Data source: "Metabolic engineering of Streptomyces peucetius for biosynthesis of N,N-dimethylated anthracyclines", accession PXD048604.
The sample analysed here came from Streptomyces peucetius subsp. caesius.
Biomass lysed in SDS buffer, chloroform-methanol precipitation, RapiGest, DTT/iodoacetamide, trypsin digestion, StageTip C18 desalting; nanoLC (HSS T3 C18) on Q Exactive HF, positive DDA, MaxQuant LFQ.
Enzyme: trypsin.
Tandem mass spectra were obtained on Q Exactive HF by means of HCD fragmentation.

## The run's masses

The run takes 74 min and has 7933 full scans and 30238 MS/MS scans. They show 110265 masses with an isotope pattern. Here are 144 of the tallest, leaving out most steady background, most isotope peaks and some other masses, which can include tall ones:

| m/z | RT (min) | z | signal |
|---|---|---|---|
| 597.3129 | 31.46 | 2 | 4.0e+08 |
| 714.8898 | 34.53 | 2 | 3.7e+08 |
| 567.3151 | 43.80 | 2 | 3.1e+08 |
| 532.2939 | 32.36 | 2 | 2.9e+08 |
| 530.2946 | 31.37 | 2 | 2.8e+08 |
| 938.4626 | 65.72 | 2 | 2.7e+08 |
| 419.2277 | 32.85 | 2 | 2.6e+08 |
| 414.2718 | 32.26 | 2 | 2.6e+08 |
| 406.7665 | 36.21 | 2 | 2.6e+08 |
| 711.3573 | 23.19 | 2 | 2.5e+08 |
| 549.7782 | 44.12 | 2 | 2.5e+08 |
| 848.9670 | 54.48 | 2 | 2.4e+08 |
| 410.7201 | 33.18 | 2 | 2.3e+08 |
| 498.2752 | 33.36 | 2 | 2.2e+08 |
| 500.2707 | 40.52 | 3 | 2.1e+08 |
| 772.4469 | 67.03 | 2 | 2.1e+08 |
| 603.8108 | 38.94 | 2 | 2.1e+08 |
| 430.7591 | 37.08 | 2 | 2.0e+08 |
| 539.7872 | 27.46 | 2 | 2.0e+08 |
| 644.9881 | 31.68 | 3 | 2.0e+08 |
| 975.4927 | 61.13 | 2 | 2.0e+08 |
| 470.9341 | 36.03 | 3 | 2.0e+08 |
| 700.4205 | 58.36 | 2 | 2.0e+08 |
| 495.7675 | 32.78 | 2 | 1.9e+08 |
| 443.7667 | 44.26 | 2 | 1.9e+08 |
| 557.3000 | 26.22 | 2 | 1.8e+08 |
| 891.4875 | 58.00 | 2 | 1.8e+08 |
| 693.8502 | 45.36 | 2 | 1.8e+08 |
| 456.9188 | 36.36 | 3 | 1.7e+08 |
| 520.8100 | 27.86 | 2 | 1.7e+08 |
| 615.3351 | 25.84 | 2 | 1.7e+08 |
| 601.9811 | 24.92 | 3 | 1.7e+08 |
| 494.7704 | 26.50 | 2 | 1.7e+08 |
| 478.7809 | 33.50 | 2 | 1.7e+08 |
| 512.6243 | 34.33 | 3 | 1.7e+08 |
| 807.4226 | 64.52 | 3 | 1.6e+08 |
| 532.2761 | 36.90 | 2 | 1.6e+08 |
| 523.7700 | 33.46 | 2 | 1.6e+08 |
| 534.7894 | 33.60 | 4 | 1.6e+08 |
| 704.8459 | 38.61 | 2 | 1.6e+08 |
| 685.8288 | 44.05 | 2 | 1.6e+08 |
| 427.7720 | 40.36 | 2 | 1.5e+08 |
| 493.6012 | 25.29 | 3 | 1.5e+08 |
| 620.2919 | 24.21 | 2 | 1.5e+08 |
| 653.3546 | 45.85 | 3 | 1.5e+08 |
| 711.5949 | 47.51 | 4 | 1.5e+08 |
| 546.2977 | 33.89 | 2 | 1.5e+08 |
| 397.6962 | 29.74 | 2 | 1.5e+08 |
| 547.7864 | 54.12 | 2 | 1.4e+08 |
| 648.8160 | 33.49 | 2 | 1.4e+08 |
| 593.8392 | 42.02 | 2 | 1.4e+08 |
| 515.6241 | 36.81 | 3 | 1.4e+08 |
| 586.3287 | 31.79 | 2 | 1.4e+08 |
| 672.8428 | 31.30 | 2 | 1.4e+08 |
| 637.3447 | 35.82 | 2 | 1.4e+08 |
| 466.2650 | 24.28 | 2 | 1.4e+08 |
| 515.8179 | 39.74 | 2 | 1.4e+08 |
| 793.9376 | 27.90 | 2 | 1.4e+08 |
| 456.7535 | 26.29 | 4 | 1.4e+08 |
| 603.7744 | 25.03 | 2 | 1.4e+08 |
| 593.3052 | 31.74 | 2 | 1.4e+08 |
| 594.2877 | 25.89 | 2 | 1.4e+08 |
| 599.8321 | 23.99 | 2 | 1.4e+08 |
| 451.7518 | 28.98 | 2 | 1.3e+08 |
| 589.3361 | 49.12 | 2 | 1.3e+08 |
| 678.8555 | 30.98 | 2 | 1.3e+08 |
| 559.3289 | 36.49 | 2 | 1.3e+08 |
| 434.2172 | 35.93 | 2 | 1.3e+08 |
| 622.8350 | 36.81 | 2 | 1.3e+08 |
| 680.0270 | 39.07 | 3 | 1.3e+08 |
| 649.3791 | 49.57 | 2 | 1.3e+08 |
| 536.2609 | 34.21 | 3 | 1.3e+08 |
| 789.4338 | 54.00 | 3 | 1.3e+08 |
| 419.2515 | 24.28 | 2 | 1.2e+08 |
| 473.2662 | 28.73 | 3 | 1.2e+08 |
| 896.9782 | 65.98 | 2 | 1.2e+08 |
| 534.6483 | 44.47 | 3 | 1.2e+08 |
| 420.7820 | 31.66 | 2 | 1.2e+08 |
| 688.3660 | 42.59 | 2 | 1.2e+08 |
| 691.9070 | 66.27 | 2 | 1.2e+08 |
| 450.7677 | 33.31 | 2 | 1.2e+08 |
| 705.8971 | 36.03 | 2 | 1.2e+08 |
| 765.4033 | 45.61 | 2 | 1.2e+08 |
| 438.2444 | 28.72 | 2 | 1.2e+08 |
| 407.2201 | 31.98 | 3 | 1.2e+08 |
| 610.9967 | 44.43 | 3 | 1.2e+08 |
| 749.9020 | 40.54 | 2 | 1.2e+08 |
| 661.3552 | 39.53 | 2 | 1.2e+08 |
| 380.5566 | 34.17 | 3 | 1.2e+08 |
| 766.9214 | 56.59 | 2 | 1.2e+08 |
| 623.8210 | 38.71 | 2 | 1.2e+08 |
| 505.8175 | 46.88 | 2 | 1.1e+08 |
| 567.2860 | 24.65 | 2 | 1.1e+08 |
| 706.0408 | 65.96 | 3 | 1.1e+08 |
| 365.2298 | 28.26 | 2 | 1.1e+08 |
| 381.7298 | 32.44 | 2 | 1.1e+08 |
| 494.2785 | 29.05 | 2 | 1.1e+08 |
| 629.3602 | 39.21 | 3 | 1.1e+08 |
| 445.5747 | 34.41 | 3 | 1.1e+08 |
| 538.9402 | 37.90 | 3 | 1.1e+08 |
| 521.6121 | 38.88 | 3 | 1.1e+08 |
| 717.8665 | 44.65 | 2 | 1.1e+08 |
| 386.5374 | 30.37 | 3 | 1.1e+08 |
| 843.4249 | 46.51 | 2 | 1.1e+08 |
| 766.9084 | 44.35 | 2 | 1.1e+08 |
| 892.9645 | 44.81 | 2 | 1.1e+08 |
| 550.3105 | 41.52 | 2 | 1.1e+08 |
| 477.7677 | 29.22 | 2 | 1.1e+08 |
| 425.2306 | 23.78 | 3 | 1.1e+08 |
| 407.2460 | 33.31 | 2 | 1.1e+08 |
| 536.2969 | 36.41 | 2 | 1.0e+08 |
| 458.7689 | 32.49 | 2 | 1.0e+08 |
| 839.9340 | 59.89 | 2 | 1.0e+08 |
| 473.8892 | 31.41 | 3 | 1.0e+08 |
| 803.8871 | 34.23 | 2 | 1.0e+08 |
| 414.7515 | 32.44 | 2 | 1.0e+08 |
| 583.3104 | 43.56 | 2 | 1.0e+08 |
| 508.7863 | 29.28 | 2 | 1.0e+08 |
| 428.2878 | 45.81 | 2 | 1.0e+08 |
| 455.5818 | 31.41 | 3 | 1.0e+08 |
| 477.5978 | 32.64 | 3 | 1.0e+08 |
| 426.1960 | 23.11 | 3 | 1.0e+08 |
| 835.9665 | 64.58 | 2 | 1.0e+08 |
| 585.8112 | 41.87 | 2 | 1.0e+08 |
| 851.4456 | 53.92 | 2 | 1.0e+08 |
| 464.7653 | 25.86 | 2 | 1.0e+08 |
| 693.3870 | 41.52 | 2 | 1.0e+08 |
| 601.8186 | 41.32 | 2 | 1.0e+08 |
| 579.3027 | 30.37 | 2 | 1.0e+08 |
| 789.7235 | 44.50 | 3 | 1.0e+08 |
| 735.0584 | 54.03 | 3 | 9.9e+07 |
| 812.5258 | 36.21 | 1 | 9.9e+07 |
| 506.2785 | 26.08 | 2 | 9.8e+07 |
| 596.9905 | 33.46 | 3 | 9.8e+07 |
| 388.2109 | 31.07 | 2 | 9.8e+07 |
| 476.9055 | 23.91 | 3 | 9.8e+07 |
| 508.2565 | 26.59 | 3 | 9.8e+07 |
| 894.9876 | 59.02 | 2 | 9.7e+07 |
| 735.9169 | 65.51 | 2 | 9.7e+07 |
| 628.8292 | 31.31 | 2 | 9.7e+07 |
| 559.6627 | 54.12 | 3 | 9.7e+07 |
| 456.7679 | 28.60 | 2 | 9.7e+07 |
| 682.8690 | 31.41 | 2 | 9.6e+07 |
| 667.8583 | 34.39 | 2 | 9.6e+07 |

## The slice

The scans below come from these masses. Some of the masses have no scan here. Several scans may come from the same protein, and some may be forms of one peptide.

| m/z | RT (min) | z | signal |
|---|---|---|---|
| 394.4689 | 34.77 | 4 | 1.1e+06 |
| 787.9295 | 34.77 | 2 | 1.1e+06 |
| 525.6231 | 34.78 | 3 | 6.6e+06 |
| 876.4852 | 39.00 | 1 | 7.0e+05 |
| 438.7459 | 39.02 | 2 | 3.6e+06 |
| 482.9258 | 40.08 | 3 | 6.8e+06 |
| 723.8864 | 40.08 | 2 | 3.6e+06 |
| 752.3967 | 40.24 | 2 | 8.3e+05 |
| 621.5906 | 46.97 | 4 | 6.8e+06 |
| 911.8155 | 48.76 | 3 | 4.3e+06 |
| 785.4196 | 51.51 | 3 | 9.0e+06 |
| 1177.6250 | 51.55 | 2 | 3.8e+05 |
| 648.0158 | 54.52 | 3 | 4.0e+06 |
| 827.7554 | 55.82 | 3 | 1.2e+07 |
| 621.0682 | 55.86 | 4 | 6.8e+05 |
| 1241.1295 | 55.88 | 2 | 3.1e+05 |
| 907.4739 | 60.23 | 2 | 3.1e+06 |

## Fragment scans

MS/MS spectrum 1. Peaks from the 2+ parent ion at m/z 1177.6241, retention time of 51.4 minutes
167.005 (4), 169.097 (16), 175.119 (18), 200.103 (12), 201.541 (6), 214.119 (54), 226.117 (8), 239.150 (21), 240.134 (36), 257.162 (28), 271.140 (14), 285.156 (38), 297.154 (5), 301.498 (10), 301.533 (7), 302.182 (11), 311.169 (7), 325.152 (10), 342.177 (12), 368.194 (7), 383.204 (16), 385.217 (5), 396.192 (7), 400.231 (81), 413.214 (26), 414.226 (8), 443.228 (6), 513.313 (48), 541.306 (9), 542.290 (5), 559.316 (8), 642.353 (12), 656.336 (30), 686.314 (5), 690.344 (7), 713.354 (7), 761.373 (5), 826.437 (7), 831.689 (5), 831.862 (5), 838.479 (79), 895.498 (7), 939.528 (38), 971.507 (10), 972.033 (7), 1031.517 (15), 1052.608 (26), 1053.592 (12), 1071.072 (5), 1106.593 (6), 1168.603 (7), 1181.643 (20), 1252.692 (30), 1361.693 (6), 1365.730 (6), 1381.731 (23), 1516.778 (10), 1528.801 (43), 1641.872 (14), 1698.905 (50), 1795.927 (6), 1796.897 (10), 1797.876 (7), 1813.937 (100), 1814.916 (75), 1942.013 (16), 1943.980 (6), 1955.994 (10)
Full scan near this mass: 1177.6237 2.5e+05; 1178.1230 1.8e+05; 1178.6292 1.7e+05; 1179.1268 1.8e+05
Matched peaks: 175.12 (y1) | 400.23 (y3) | 513.31 (y4) | 642.35 (y5) | 838.48 (y7) | 939.53 (y8) | 1052.61 (y9) | 1181.64 (y10) | 1252.69 (y11) | 1381.73 (y12) | 1528.80 (y13) | 1641.87 (y14) | 1698.91 (y15) | 1813.94 (y16) | 1942.01 (y17) | 971.51 (y17++) | 1071.07 (y19++) | 1106.59 (y20++) | 214.12 (b3) | 285.16 (b4) | 413.21 (b5) | 541.31 (b6) | 656.34 (b7) | 713.35 (b8) | 826.44 (b9) | 1516.78 (b15) | 383.20 (y3-NH3) | 1795.93 (y16-H2O) | 1796.90 (y16-NH3) | 396.19 (b5-NH3) | 257.16 (a4) | 385.22 (a5) | 1168.60 (p-H2O++) | 200.10 (internal AQ) | 226.12 (internal PQ) | 271.14 (internal AAQ) | 342.18 (internal AAAQ) | 443.23 (internal AQKN(+0.98))
Sequence: AAAAQKN(+0.98)GLFEAEITPVEIPQR
Estimated probability: 0.70
Close rivals: AAAAQKN(+0.98)GIFEAEITPVEIPQR - 0.30
I/L variants: identical fragment masses.

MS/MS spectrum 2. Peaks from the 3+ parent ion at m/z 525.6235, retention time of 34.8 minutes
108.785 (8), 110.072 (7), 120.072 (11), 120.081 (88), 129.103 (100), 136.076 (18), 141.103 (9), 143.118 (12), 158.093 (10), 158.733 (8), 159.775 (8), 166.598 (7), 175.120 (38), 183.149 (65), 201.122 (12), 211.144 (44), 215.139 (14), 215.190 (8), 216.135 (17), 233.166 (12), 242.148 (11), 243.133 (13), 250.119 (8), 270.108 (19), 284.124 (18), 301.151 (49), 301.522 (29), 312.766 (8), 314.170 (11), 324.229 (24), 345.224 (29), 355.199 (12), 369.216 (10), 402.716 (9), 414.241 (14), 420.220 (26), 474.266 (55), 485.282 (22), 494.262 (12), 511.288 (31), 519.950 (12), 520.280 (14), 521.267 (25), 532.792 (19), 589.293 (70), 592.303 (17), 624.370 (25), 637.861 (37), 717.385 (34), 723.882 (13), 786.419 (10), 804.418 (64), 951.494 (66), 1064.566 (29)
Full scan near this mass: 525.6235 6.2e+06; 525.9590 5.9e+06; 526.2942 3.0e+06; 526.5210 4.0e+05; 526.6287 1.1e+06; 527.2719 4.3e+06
Matched peaks: 175.12 (y1) | 345.22 (y3) | 474.27 (y4) | 589.29 (y5) | 717.39 (y6) | 804.42 (y7) | 402.72 (y7++) | 951.49 (y8) | 1064.57 (y9) | 532.79 (y9++) | 637.86 (y11++) | 723.88 (y13++) | 301.15 (b3) | 511.29 (b5) | 624.37 (b6) | 158.09 (y1-NH3) | 786.42 (y7-H2O) | 284.12 (b3-NH3) | 494.26 (b5-NH3) | 485.28 (b9-NH3++) | 519.95 (p-NH3+++) | 183.15 (internal PI-CO) | 211.14 (internal PI) | 216.14 (internal SK) | 270.11 (internal GDP) | 324.23 (internal PIL) | 120.08 (F immonium) | 520.28 (p-NH3+++ isotope)
Sequence: KGDPILFSKDEGIR
Estimated probability: 0.99

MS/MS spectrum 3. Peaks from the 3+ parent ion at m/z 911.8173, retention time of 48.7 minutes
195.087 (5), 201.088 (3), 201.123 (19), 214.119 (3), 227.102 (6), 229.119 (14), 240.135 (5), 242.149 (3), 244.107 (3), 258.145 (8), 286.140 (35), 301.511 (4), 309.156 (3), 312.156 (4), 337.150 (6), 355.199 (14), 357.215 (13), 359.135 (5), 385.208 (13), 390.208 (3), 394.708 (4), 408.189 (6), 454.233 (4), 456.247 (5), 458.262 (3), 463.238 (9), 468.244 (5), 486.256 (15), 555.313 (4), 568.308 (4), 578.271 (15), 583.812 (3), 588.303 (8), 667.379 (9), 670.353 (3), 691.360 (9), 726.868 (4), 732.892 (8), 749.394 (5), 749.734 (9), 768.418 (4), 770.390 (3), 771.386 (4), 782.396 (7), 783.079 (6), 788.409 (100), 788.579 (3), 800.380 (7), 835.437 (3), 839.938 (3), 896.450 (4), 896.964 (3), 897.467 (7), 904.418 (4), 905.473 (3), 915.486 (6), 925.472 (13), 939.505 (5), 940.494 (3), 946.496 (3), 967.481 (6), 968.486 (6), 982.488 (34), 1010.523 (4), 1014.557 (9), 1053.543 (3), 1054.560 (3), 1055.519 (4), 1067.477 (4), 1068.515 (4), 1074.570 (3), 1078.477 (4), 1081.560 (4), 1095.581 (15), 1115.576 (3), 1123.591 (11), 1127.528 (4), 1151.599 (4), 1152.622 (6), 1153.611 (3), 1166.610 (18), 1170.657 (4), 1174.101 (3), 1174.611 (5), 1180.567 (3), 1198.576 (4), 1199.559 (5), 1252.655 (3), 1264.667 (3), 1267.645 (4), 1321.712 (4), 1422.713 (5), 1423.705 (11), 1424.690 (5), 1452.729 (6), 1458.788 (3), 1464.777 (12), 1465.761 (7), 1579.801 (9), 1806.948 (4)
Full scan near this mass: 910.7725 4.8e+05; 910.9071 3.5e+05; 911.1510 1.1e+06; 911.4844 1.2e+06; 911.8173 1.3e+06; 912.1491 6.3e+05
Matched peaks: 390.21 (y4) | 578.27 (y6) | 691.36 (y7) | 788.41 (y8) | 394.71 (y8++) | 925.47 (y9) | 463.24 (y9++) | 982.49 (y10) | 1095.58 (y11) | 1166.61 (y12) | 583.81 (y12++) | 1464.78 (y16) | 732.89 (y16++) | 1579.80 (y17) | 839.94 (y18++) | 896.96 (y19++) | 946.50 (y20++) | 1123.59 (y23++) | 1174.10 (y24++) | 229.12 (b2) | 286.14 (b3) | 385.21 (b4) | 486.26 (b5) | 939.51 (b9) | 1053.54 (b10) | 1152.62 (b11) | 1267.65 (b12) | 1452.73 (b15) | 726.87 (b15++) | 1806.95 (b19) | 770.39 (y8-H2O) | 771.39 (y8-NH3) | 454.23 (y9-H2O++) | 468.24 (b5-H2O) | 568.31 (b11-NH3++) | 201.12 (a2) | 258.15 (a3) | 357.22 (a4) | 458.26 (a5) | 905.47 (p-NH3+++) | 195.09 (internal GH) | 214.12 (internal VN) | 227.10 (internal PE) | 242.15 (internal GAI) | 355.20 (internal PEK) | 456.25 (internal TPEK) | 667.38 (internal PEKVNV) | 897.47 (y19++ isotope) | 1174.61 (y24++ isotope)
Sequence: DLGVTPEKVNVN(+0.98)GGAIALGHPIGMSGAR as its M+2 isotope
Estimated probability: 0.90

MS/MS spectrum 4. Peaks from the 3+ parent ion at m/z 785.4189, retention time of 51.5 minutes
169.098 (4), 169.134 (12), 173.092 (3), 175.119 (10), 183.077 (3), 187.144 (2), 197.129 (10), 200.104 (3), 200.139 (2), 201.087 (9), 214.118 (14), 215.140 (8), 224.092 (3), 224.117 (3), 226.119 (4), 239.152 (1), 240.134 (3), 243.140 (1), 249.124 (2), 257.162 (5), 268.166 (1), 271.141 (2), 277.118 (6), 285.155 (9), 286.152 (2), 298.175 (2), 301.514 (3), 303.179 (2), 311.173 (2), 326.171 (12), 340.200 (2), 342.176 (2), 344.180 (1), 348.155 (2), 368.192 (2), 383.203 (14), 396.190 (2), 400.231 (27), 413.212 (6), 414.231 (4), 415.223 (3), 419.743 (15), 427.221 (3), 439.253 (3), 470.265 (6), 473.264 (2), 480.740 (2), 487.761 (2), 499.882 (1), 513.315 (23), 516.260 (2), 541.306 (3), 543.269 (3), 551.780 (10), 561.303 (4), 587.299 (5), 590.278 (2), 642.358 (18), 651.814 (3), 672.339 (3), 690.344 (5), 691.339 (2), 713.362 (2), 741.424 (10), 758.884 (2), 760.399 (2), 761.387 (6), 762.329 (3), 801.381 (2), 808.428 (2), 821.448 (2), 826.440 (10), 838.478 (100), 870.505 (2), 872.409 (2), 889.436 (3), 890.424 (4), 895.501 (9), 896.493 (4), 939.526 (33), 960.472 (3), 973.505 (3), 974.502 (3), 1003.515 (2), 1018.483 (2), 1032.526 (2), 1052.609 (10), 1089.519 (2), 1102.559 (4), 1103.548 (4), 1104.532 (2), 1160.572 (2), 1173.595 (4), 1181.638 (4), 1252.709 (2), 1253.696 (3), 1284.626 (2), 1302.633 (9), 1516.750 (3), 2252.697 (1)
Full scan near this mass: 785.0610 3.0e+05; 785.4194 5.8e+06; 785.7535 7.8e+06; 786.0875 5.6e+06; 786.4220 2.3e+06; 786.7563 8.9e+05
Matched peaks: 175.12 (y1) | 303.18 (y2) | 400.23 (y3) | 513.32 (y4) | 257.16 (y4++) | 642.36 (y5) | 741.42 (y6) | 838.48 (y7) | 419.74 (y7++) | 939.53 (y8) | 470.27 (y8++) | 1052.61 (y9) | 1181.64 (y10) | 1252.71 (y11) | 821.45 (y14++) | 214.12 (b3) | 285.16 (b4) | 413.21 (b5) | 541.31 (b6) | 713.36 (b8) | 826.44 (b9) | 973.51 (b10) | 1102.56 (b11) | 551.78 (b11++) | 1173.60 (b12) | 587.30 (b12++) | 1302.63 (b13) | 651.81 (b13++) | 1516.75 (b15) | 758.88 (b15++) | 286.15 (y2-NH3) | 383.20 (y3-NH3) | 396.19 (b5-NH3) | 808.43 (b9-H2O) | 543.27 (b11-NH3++) | 1284.63 (b13-H2O) | 169.13 (internal PV-CO) | 173.09 (internal EA-CO) | 183.08 (internal EA-H2O) | 187.14 (internal IT-CO) | 197.13 (internal PV) | 200.10 (internal AQ) | 201.09 (internal EA) | 215.14 (internal IT) | 226.12 (internal PQ) | 249.12 (internal FE-CO) | 271.14 (internal AAQ) | 277.12 (internal FE) | 298.18 (internal TPV) | 326.17 (internal PVE) | 342.18 (internal AAAQ) | 344.18 (internal EIT) | 348.16 (internal FEA) | 427.22 (internal TPVE) | 439.25 (internal PVEI) | 974.50 (b10 isotope)
Sequence: AAAAQKN(+0.98)GLFEAEITPVEIPQR
Estimated probability: 0.70
Close rivals: AAAAQKN(+0.98)GIFEAEITPVEIPQR - 0.30
I/L variants: identical fragment masses.

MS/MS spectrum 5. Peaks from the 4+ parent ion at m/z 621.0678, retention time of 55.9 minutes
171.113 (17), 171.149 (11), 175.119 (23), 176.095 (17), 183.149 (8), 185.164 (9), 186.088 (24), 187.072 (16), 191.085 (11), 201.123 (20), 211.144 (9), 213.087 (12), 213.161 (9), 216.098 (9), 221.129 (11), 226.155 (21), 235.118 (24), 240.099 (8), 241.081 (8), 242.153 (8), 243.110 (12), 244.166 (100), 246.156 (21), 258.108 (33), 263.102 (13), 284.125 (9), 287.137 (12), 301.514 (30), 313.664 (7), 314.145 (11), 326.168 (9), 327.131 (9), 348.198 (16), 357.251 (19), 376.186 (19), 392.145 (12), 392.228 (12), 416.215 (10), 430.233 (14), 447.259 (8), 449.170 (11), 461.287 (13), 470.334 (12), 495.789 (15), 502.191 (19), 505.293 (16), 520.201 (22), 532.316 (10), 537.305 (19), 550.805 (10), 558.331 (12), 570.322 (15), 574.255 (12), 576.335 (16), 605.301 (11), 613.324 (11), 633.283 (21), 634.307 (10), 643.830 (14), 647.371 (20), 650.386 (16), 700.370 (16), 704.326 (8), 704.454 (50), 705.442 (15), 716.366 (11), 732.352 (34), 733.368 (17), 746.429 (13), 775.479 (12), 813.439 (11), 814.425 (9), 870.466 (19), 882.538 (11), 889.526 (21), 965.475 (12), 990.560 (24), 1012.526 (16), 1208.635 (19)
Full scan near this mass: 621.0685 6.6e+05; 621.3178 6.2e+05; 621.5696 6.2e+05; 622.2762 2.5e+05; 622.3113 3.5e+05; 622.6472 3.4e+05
Matched peaks: 244.17 (y2) | 357.25 (y3) | 470.33 (y4) | 704.45 (y6) | 775.48 (y7) | 889.53 (y8) | 990.56 (y9) | 495.79 (y9++) | 1208.64 (y11) | 733.37 (y13++) | 258.11 (b3) | 520.20 (b5) | 633.28 (b6) | 732.35 (b7) | 226.16 (y2-H2O) | 240.10 (b3-H2O) | 502.19 (b5-H2O) | 186.09 (internal AGG) | 243.11 (internal GGQ) | 287.14 (internal TNA) | 314.15 (internal AGGQ) | 376.19 (internal FDI) | 392.15 (internal EFD) | 449.17 (internal ESMT) | 461.29 (internal PHLL)
Sequence: AGEFDIVVAGGQESMTNAPHLLPK
Estimated probability: 0.99

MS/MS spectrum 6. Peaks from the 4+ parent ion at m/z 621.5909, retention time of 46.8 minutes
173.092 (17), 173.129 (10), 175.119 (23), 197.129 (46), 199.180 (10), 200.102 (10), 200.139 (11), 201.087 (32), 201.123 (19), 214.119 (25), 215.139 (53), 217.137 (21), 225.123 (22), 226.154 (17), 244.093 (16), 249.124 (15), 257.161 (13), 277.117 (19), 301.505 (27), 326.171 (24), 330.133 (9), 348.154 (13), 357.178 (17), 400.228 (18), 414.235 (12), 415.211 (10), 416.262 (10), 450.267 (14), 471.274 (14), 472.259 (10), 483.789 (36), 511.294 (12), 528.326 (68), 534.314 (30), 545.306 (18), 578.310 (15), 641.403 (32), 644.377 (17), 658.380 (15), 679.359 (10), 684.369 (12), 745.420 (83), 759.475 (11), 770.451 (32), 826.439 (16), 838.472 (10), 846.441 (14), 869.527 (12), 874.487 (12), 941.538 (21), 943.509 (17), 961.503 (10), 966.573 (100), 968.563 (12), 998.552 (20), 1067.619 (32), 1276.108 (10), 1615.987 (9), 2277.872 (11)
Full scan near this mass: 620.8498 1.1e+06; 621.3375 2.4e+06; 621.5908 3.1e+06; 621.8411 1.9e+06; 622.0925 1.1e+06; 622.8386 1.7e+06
Matched peaks: 528.33 (y4) | 641.40 (y5) | 770.45 (y6) | 869.53 (y7) | 966.57 (y8) | 483.79 (y8++) | 1067.62 (y9) | 534.31 (y9++) | 214.12 (b3) | 357.18 (b8++) | 826.44 (b9) | 511.29 (y4-NH3) | 326.17 (internal PVE) | 348.15 (internal FEA) | 414.24 (internal KN(+0.98)GL)
Sequence: AAAAQKN(+0.98)GLFEAEITPVEIPQRK as its M+1 isotope
Estimated probability: 0.85
Close rivals: AAAAQ(+0.98)KNGLFEAEITPVEIPQRK as its M+1 isotope - 0.05

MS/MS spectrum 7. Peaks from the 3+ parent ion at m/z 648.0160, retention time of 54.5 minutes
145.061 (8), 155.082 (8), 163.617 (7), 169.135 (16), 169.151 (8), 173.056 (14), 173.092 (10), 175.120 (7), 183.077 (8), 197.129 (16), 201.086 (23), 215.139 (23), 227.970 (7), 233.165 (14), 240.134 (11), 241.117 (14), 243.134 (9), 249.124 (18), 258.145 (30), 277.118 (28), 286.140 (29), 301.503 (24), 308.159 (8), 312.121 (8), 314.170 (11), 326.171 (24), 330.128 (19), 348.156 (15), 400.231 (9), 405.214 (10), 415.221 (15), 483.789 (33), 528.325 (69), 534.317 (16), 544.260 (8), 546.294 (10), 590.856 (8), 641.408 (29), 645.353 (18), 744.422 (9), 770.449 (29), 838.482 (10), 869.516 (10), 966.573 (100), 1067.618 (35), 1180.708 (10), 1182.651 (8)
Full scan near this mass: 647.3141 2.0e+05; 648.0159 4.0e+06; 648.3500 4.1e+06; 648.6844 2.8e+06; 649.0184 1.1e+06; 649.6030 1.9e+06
Matched peaks: 528.33 (y4) | 641.41 (y5) | 770.45 (y6) | 869.52 (y7) | 966.57 (y8) | 483.79 (y8++) | 1067.62 (y9) | 534.32 (y9++) | 1180.71 (y10) | 590.86 (y10++) | 173.06 (b2) | 286.14 (b3) | 145.06 (a2) | 258.15 (a3) | 169.14 (internal PV-CO) | 173.09 (internal EA-CO) | 183.08 (internal EA-H2O) | 197.13 (internal PV) | 201.09 (internal EA) | 215.14 (internal IT) | 243.13 (internal EI) | 249.12 (internal FE-CO) | 277.12 (internal FE) | 308.16 (internal PVE-H2O) | 312.12 (internal EAE-H2O) | 314.17 (internal AEI) | 326.17 (internal PVE) | 330.13 (internal EAE) | 348.16 (internal FEA) | 415.22 (internal AEIT)
Sequence: N(+0.98)GLFEAEITPVEIPQRK
Estimated probability: 0.90

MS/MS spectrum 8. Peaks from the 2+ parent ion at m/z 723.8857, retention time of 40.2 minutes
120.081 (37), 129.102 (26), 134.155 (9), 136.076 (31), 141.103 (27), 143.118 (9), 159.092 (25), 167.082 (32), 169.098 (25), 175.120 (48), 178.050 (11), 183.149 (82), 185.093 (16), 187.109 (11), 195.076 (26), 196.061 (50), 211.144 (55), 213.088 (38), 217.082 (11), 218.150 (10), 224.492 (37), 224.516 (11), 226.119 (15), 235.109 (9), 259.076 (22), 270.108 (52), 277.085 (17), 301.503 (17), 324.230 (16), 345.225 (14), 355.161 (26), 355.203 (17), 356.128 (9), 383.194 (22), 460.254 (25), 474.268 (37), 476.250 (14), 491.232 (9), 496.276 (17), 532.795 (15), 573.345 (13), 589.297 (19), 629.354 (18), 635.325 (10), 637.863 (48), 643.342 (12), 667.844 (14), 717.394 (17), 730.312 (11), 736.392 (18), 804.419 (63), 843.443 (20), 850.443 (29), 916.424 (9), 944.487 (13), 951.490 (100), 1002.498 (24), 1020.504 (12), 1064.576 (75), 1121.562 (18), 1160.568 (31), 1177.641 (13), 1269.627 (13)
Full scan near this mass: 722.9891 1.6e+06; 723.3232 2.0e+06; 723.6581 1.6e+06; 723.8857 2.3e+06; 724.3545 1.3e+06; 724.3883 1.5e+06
Compared with scan 2, this peptide measures about 128.09 Da lighter. Recurring here: scan 2's y4, y5, y6, y7, y8, y9, y9++ and y11++. Moved by the same mass: that scan's b5 to 383.19 (b4 here), b6 to 496.28 (b5 here).
Matched peaks: 175.12 (y1) | 345.23 (y3) | 474.27 (y4) | 589.30 (y5) | 717.39 (y6) | 804.42 (y7) | 951.49 (y8) | 476.25 (y8++) | 1064.58 (y9) | 532.80 (y9++) | 1177.64 (y10) | 637.86 (y11++) | 270.11 (b3) | 383.19 (b4) | 496.28 (b5) | 643.34 (b6) | 629.35 (y11-NH3++) | 324.23 (internal PIL) | 120.08 (F immonium)
Sequence: GDPILFSKDEGIR
Estimated probability: 0.99

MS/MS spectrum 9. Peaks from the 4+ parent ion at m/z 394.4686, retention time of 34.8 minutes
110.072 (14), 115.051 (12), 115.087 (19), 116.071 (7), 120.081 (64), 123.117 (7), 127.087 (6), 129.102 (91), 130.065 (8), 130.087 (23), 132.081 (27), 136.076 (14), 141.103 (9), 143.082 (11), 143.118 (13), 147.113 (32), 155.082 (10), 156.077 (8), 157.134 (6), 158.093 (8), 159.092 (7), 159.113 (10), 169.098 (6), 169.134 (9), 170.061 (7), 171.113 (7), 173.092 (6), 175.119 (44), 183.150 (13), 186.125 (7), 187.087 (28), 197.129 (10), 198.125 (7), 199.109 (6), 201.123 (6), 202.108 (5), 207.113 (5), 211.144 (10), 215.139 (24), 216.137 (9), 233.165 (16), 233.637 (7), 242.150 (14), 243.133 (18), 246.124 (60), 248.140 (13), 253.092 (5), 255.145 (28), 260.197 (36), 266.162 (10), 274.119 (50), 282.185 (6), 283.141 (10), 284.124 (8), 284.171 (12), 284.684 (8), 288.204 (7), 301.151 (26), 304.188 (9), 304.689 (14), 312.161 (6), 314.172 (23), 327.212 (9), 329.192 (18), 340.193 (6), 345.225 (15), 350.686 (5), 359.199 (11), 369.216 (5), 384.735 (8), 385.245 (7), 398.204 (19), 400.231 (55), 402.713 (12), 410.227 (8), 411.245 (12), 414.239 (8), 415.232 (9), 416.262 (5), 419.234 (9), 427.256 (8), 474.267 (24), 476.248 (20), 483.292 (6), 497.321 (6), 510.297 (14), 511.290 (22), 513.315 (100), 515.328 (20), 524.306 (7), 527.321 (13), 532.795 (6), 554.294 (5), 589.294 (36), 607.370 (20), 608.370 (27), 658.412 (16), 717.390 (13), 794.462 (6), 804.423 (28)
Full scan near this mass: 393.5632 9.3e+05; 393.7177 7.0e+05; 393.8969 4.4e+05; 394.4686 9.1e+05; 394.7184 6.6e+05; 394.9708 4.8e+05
Same neutral mass as scan 2, at another charge and at about the same time. The peaks in common include scan 2's y1, y3, y4, y5, y6, y7, y7++ and y9++.
Matched peaks: 175.12 (y1) | 288.20 (y2) | 345.23 (y3) | 474.27 (y4) | 589.29 (y5) | 717.39 (y6) | 359.20 (y6++) | 804.42 (y7) | 402.71 (y7++) | 476.25 (y8++) | 532.80 (y9++) | 186.13 (b2) | 301.15 (b3) | 398.20 (b4) | 511.29 (b5) | 158.09 (y1-NH3) | 327.21 (y3-H2O) | 350.69 (y6-NH3++) | 169.10 (b2-NH3) | 283.14 (b3-H2O) | 284.12 (b3-NH3) | 483.29 (a5) | 120.08 (F immonium)
Sequence: KGDPILFSKDEGIR
Estimated probability: 0.99

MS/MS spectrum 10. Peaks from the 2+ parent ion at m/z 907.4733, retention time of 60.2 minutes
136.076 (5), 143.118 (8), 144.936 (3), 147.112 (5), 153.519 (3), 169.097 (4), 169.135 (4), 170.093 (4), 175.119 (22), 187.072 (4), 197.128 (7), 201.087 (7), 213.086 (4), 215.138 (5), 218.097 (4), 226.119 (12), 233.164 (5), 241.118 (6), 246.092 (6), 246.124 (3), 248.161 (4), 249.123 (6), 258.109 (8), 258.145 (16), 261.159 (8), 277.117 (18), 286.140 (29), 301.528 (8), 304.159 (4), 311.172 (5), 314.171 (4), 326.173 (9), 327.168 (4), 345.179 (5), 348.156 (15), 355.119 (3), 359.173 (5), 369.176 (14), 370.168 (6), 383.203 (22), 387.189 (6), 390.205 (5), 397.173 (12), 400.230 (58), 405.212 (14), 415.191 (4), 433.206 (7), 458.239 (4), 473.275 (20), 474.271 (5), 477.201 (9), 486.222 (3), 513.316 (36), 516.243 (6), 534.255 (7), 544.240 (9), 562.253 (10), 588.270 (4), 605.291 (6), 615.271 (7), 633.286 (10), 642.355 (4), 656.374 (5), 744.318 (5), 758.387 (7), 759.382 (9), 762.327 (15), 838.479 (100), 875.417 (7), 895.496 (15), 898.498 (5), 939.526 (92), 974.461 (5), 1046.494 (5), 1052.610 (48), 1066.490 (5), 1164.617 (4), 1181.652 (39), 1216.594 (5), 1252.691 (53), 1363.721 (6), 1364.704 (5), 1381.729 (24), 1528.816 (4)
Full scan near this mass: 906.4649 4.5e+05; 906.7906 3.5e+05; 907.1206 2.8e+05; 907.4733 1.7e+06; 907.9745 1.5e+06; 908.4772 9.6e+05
Compared with scan 7, this peptide measures about 128.09 Da lighter. The peaks in common include scan 7's b3. Moved by the same mass: that scan's y4 to 400.23 (y3 here), y5 to 513.32 (y4 here), y6 to 642.36 (y5 here), y8 to 838.48 (y7 here), y9 to 939.53 (y8 here).
Matched peaks: 175.12 (y1) | 400.23 (y3) | 513.32 (y4) | 642.36 (y5) | 838.48 (y7) | 939.53 (y8) | 1052.61 (y9) | 1181.65 (y10) | 1252.69 (y11) | 1381.73 (y12) | 1528.82 (y13) | 286.14 (b3) | 433.21 (b4) | 562.25 (b5) | 633.29 (b6) | 762.33 (b7) | 875.42 (b8) | 383.20 (y3-NH3) | 1164.62 (y10-NH3) | 1363.72 (y12-H2O) | 1364.70 (y12-NH3) | 415.19 (b4-H2O) | 544.24 (b5-H2O) | 615.27 (b6-H2O) | 744.32 (b7-H2O) | 258.15 (a3) | 405.21 (a4) | 534.26 (a5) | 605.29 (a6) | 169.14 (internal PV-CO) | 197.13 (internal PV) | 201.09 (internal EA) | 215.14 (internal IT) | 226.12 (internal PQ) | 233.16 (internal LF-CO) | 249.12 (internal FE-CO) | 261.16 (internal LF) | 277.12 (internal FE) | 314.17 (internal AEI) | 326.17 (internal PVE) | 348.16 (internal FEA) | 390.21 (internal LFE) | 477.20 (internal FEAE)
Sequence: N(+0.98)GLFEAEITPVEIPQR
Estimated probability: 0.70
Close rivals: N(+0.98)GIFEAEITPVEIPQR - 0.30
I/L variants: identical fragment masses.

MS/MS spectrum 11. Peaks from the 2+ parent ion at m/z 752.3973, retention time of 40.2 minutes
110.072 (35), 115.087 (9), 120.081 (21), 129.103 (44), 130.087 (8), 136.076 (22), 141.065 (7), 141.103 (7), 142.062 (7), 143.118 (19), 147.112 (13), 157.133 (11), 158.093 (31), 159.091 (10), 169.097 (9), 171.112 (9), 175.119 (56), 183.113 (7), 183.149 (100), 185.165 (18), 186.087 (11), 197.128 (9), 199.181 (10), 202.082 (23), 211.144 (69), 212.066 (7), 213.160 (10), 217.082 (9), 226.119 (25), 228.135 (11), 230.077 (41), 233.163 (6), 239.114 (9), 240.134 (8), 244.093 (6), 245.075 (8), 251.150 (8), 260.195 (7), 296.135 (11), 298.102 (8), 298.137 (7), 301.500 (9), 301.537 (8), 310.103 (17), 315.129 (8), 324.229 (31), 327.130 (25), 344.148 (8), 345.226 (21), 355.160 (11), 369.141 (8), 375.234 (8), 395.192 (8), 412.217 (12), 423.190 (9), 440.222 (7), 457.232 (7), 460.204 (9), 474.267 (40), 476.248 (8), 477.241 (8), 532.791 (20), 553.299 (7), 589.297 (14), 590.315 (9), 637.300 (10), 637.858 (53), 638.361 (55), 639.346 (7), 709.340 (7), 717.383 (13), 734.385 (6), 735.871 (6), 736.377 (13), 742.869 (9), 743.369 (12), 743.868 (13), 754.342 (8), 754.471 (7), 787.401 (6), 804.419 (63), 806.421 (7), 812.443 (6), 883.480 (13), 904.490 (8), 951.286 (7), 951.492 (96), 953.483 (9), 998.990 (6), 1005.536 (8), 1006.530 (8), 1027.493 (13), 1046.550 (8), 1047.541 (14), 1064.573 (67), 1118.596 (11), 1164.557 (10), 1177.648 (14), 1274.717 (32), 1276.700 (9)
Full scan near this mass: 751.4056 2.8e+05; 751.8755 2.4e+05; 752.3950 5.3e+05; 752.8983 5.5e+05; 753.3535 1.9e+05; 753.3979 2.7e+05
Against scan 8, the neutral mass is about 57.02 Da heavier. The peaks in common include that scan's y6, y7, y8, y8++, y9, y9++, y10 and y11++. Moved by the same mass: that scan's b3 to 327.13, b5 to 553.30.
Matched peaks: 175.12 (y1) | 345.23 (y3) | 474.27 (y4) | 589.30 (y5) | 717.38 (y6) | 804.42 (y7) | 951.49 (y8) | 476.25 (y8++) | 1064.57 (y9) | 532.79 (y9++) | 1177.65 (y10) | 1274.72 (y11) | 637.86 (y11++) | 230.08 (b2) | 327.13 (b3) | 553.30 (b5) | 787.40 (b7) | 158.09 (y1-NH3) | 1046.55 (y9-H2O) | 1047.54 (y9-NH3) | 212.07 (b2-H2O) | 202.08 (a2) | 143.12 (internal GI-CO) | 171.11 (internal GI) | 183.15 (internal PI-CO) | 211.14 (internal PI) | 217.08 (internal DE-CO) | 245.08 (internal DE) | 324.23 (internal PIL) | 460.20 (internal SKDE) | 120.08 (F immonium) | 638.36 (y11++ isotope)
Sequence: (+57.02)-GDPILFSKDEGIR
Estimated probability: 0.65
Close rivals: GD(+57.02)PILFSKDEGIR - 0.10
Positional isomers that this scan does not fully resolve.

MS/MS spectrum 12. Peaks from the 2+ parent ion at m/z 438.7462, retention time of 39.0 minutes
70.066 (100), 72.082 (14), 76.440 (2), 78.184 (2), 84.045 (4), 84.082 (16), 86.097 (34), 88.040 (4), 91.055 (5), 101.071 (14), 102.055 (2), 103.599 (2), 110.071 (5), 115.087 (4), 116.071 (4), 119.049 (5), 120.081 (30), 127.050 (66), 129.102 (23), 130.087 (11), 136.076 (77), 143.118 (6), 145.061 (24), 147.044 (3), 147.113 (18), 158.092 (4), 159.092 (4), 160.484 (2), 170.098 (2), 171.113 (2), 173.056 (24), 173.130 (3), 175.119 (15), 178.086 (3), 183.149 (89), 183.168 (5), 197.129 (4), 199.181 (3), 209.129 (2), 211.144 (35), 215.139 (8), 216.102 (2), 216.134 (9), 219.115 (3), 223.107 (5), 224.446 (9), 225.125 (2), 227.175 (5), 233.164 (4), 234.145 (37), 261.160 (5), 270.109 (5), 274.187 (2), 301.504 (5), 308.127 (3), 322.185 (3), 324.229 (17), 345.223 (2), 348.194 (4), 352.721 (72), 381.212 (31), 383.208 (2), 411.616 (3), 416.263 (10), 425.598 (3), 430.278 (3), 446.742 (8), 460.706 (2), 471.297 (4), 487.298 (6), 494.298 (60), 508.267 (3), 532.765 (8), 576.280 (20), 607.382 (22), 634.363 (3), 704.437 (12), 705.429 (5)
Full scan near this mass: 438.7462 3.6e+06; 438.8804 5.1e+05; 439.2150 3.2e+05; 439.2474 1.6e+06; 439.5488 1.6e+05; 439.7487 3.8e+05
Relative to scan 8, the neutral mass is about 570.28 Da lighter. Shared peaks include that scan's b3. Shifted by that mass, divided by the ion's charge: that scan's y6 to 147.11 (y1 here), y7 to 234.15 (y2 here), y8 to 381.21 (y3 here), y9 to 494.30 (y4 here), y11++ to 352.72 (y6++ here).
Matched peaks: 147.11 (y1) | 234.15 (y2) | 381.21 (y3) | 494.30 (y4) | 607.38 (y5) | 704.44 (y6) | 352.72 (y6++) | 173.06 (b2) | 270.11 (b3) | 129.10 (y1-H2O) | 130.09 (y1-NH3) | 216.13 (y2-H2O) | 145.06 (a2) | 183.15 (internal PI-CO) | 199.18 (internal IL-CO) | 211.14 (internal PI) | 227.18 (internal IL) | 233.16 (internal LF-CO) | 261.16 (internal LF) | 324.23 (internal PIL) | 348.19 (internal LFS) | 471.30 (internal PILF) | 70.07 (P immonium) | 84.08 (K-NH3 immonium) | 86.10 (L/I immonium) | 88.04 (D immonium) | 120.08 (F immonium)
Sequence: GDPILFSK
Estimated probability: 0.99

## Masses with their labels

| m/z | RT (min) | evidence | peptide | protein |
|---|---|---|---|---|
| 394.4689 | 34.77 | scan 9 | KGDPILFSKDEGIR | Probable acetyl-CoA acetyltransferase (A0ABY6IBR1) |
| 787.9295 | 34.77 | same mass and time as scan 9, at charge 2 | KGDPILFSKDEGIR | Probable acetyl-CoA acetyltransferase (A0ABY6IBR1) |
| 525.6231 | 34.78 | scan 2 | KGDPILFSKDEGIR | Probable acetyl-CoA acetyltransferase (A0ABY6IBR1) |
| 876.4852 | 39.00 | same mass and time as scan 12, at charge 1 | GDPILFSK | Probable acetyl-CoA acetyltransferase (A0ABY6IBR1) |
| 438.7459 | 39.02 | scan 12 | GDPILFSK | Probable acetyl-CoA acetyltransferase (A0ABY6IBR1) |
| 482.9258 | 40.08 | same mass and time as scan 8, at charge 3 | GDPILFSKDEGIR | Probable acetyl-CoA acetyltransferase (A0ABY6IBR1) |
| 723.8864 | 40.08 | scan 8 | GDPILFSKDEGIR | Probable acetyl-CoA acetyltransferase (A0ABY6IBR1) |
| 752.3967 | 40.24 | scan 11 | (+57.02)-GDPILFSKDEGIR (uncertain) | Probable acetyl-CoA acetyltransferase (A0ABY6IBR1), if the peptide is right |
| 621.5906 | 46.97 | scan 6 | AAAAQKN(+0.98)GLFEAEITPVEIPQRK as its M+1 isotope | Probable acetyl-CoA acetyltransferase (A0ABY6IBR1) |
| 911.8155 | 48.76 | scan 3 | DLGVTPEKVNVN(+0.98)GGAIALGHPIGMSGAR as its M+2 isotope | Probable acetyl-CoA acetyltransferase (A0ABY6IBR1) |
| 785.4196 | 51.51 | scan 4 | AAAAQKN(+0.98)GLFEAEITPVEIPQR (I or L uncertain) | Probable acetyl-CoA acetyltransferase (A0ABY6IBR1) |
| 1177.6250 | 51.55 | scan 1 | AAAAQKN(+0.98)GLFEAEITPVEIPQR (I or L uncertain) | Probable acetyl-CoA acetyltransferase (A0ABY6IBR1) |
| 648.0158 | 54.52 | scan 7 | N(+0.98)GLFEAEITPVEIPQRK | Probable acetyl-CoA acetyltransferase (A0ABY6IBR1) |
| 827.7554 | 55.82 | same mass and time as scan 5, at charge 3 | AGEFDIVVAGGQESMTNAPHLLPK | Probable acetyl-CoA acetyltransferase (A0ABY6IBR1) |
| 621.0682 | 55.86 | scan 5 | AGEFDIVVAGGQESMTNAPHLLPK | Probable acetyl-CoA acetyltransferase (A0ABY6IBR1) |
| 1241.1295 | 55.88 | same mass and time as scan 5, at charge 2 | AGEFDIVVAGGQESMTNAPHLLPK | Probable acetyl-CoA acetyltransferase (A0ABY6IBR1) |
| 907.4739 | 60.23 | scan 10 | N(+0.98)GLFEAEITPVEIPQR (I or L uncertain) | Probable acetyl-CoA acetyltransferase (A0ABY6IBR1) |

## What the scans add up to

- Scans 1, 2, 3, 4, 5, 6, 7, 8, 9, 10 and 12: 9 peptides of Probable acetyl-CoA acetyltransferase (OGH68_25190, A0ABY6IBR1). These scans cover residues 109-132, 191-226 and 335-362 of its 400 residues. Scan 11 may belong here too.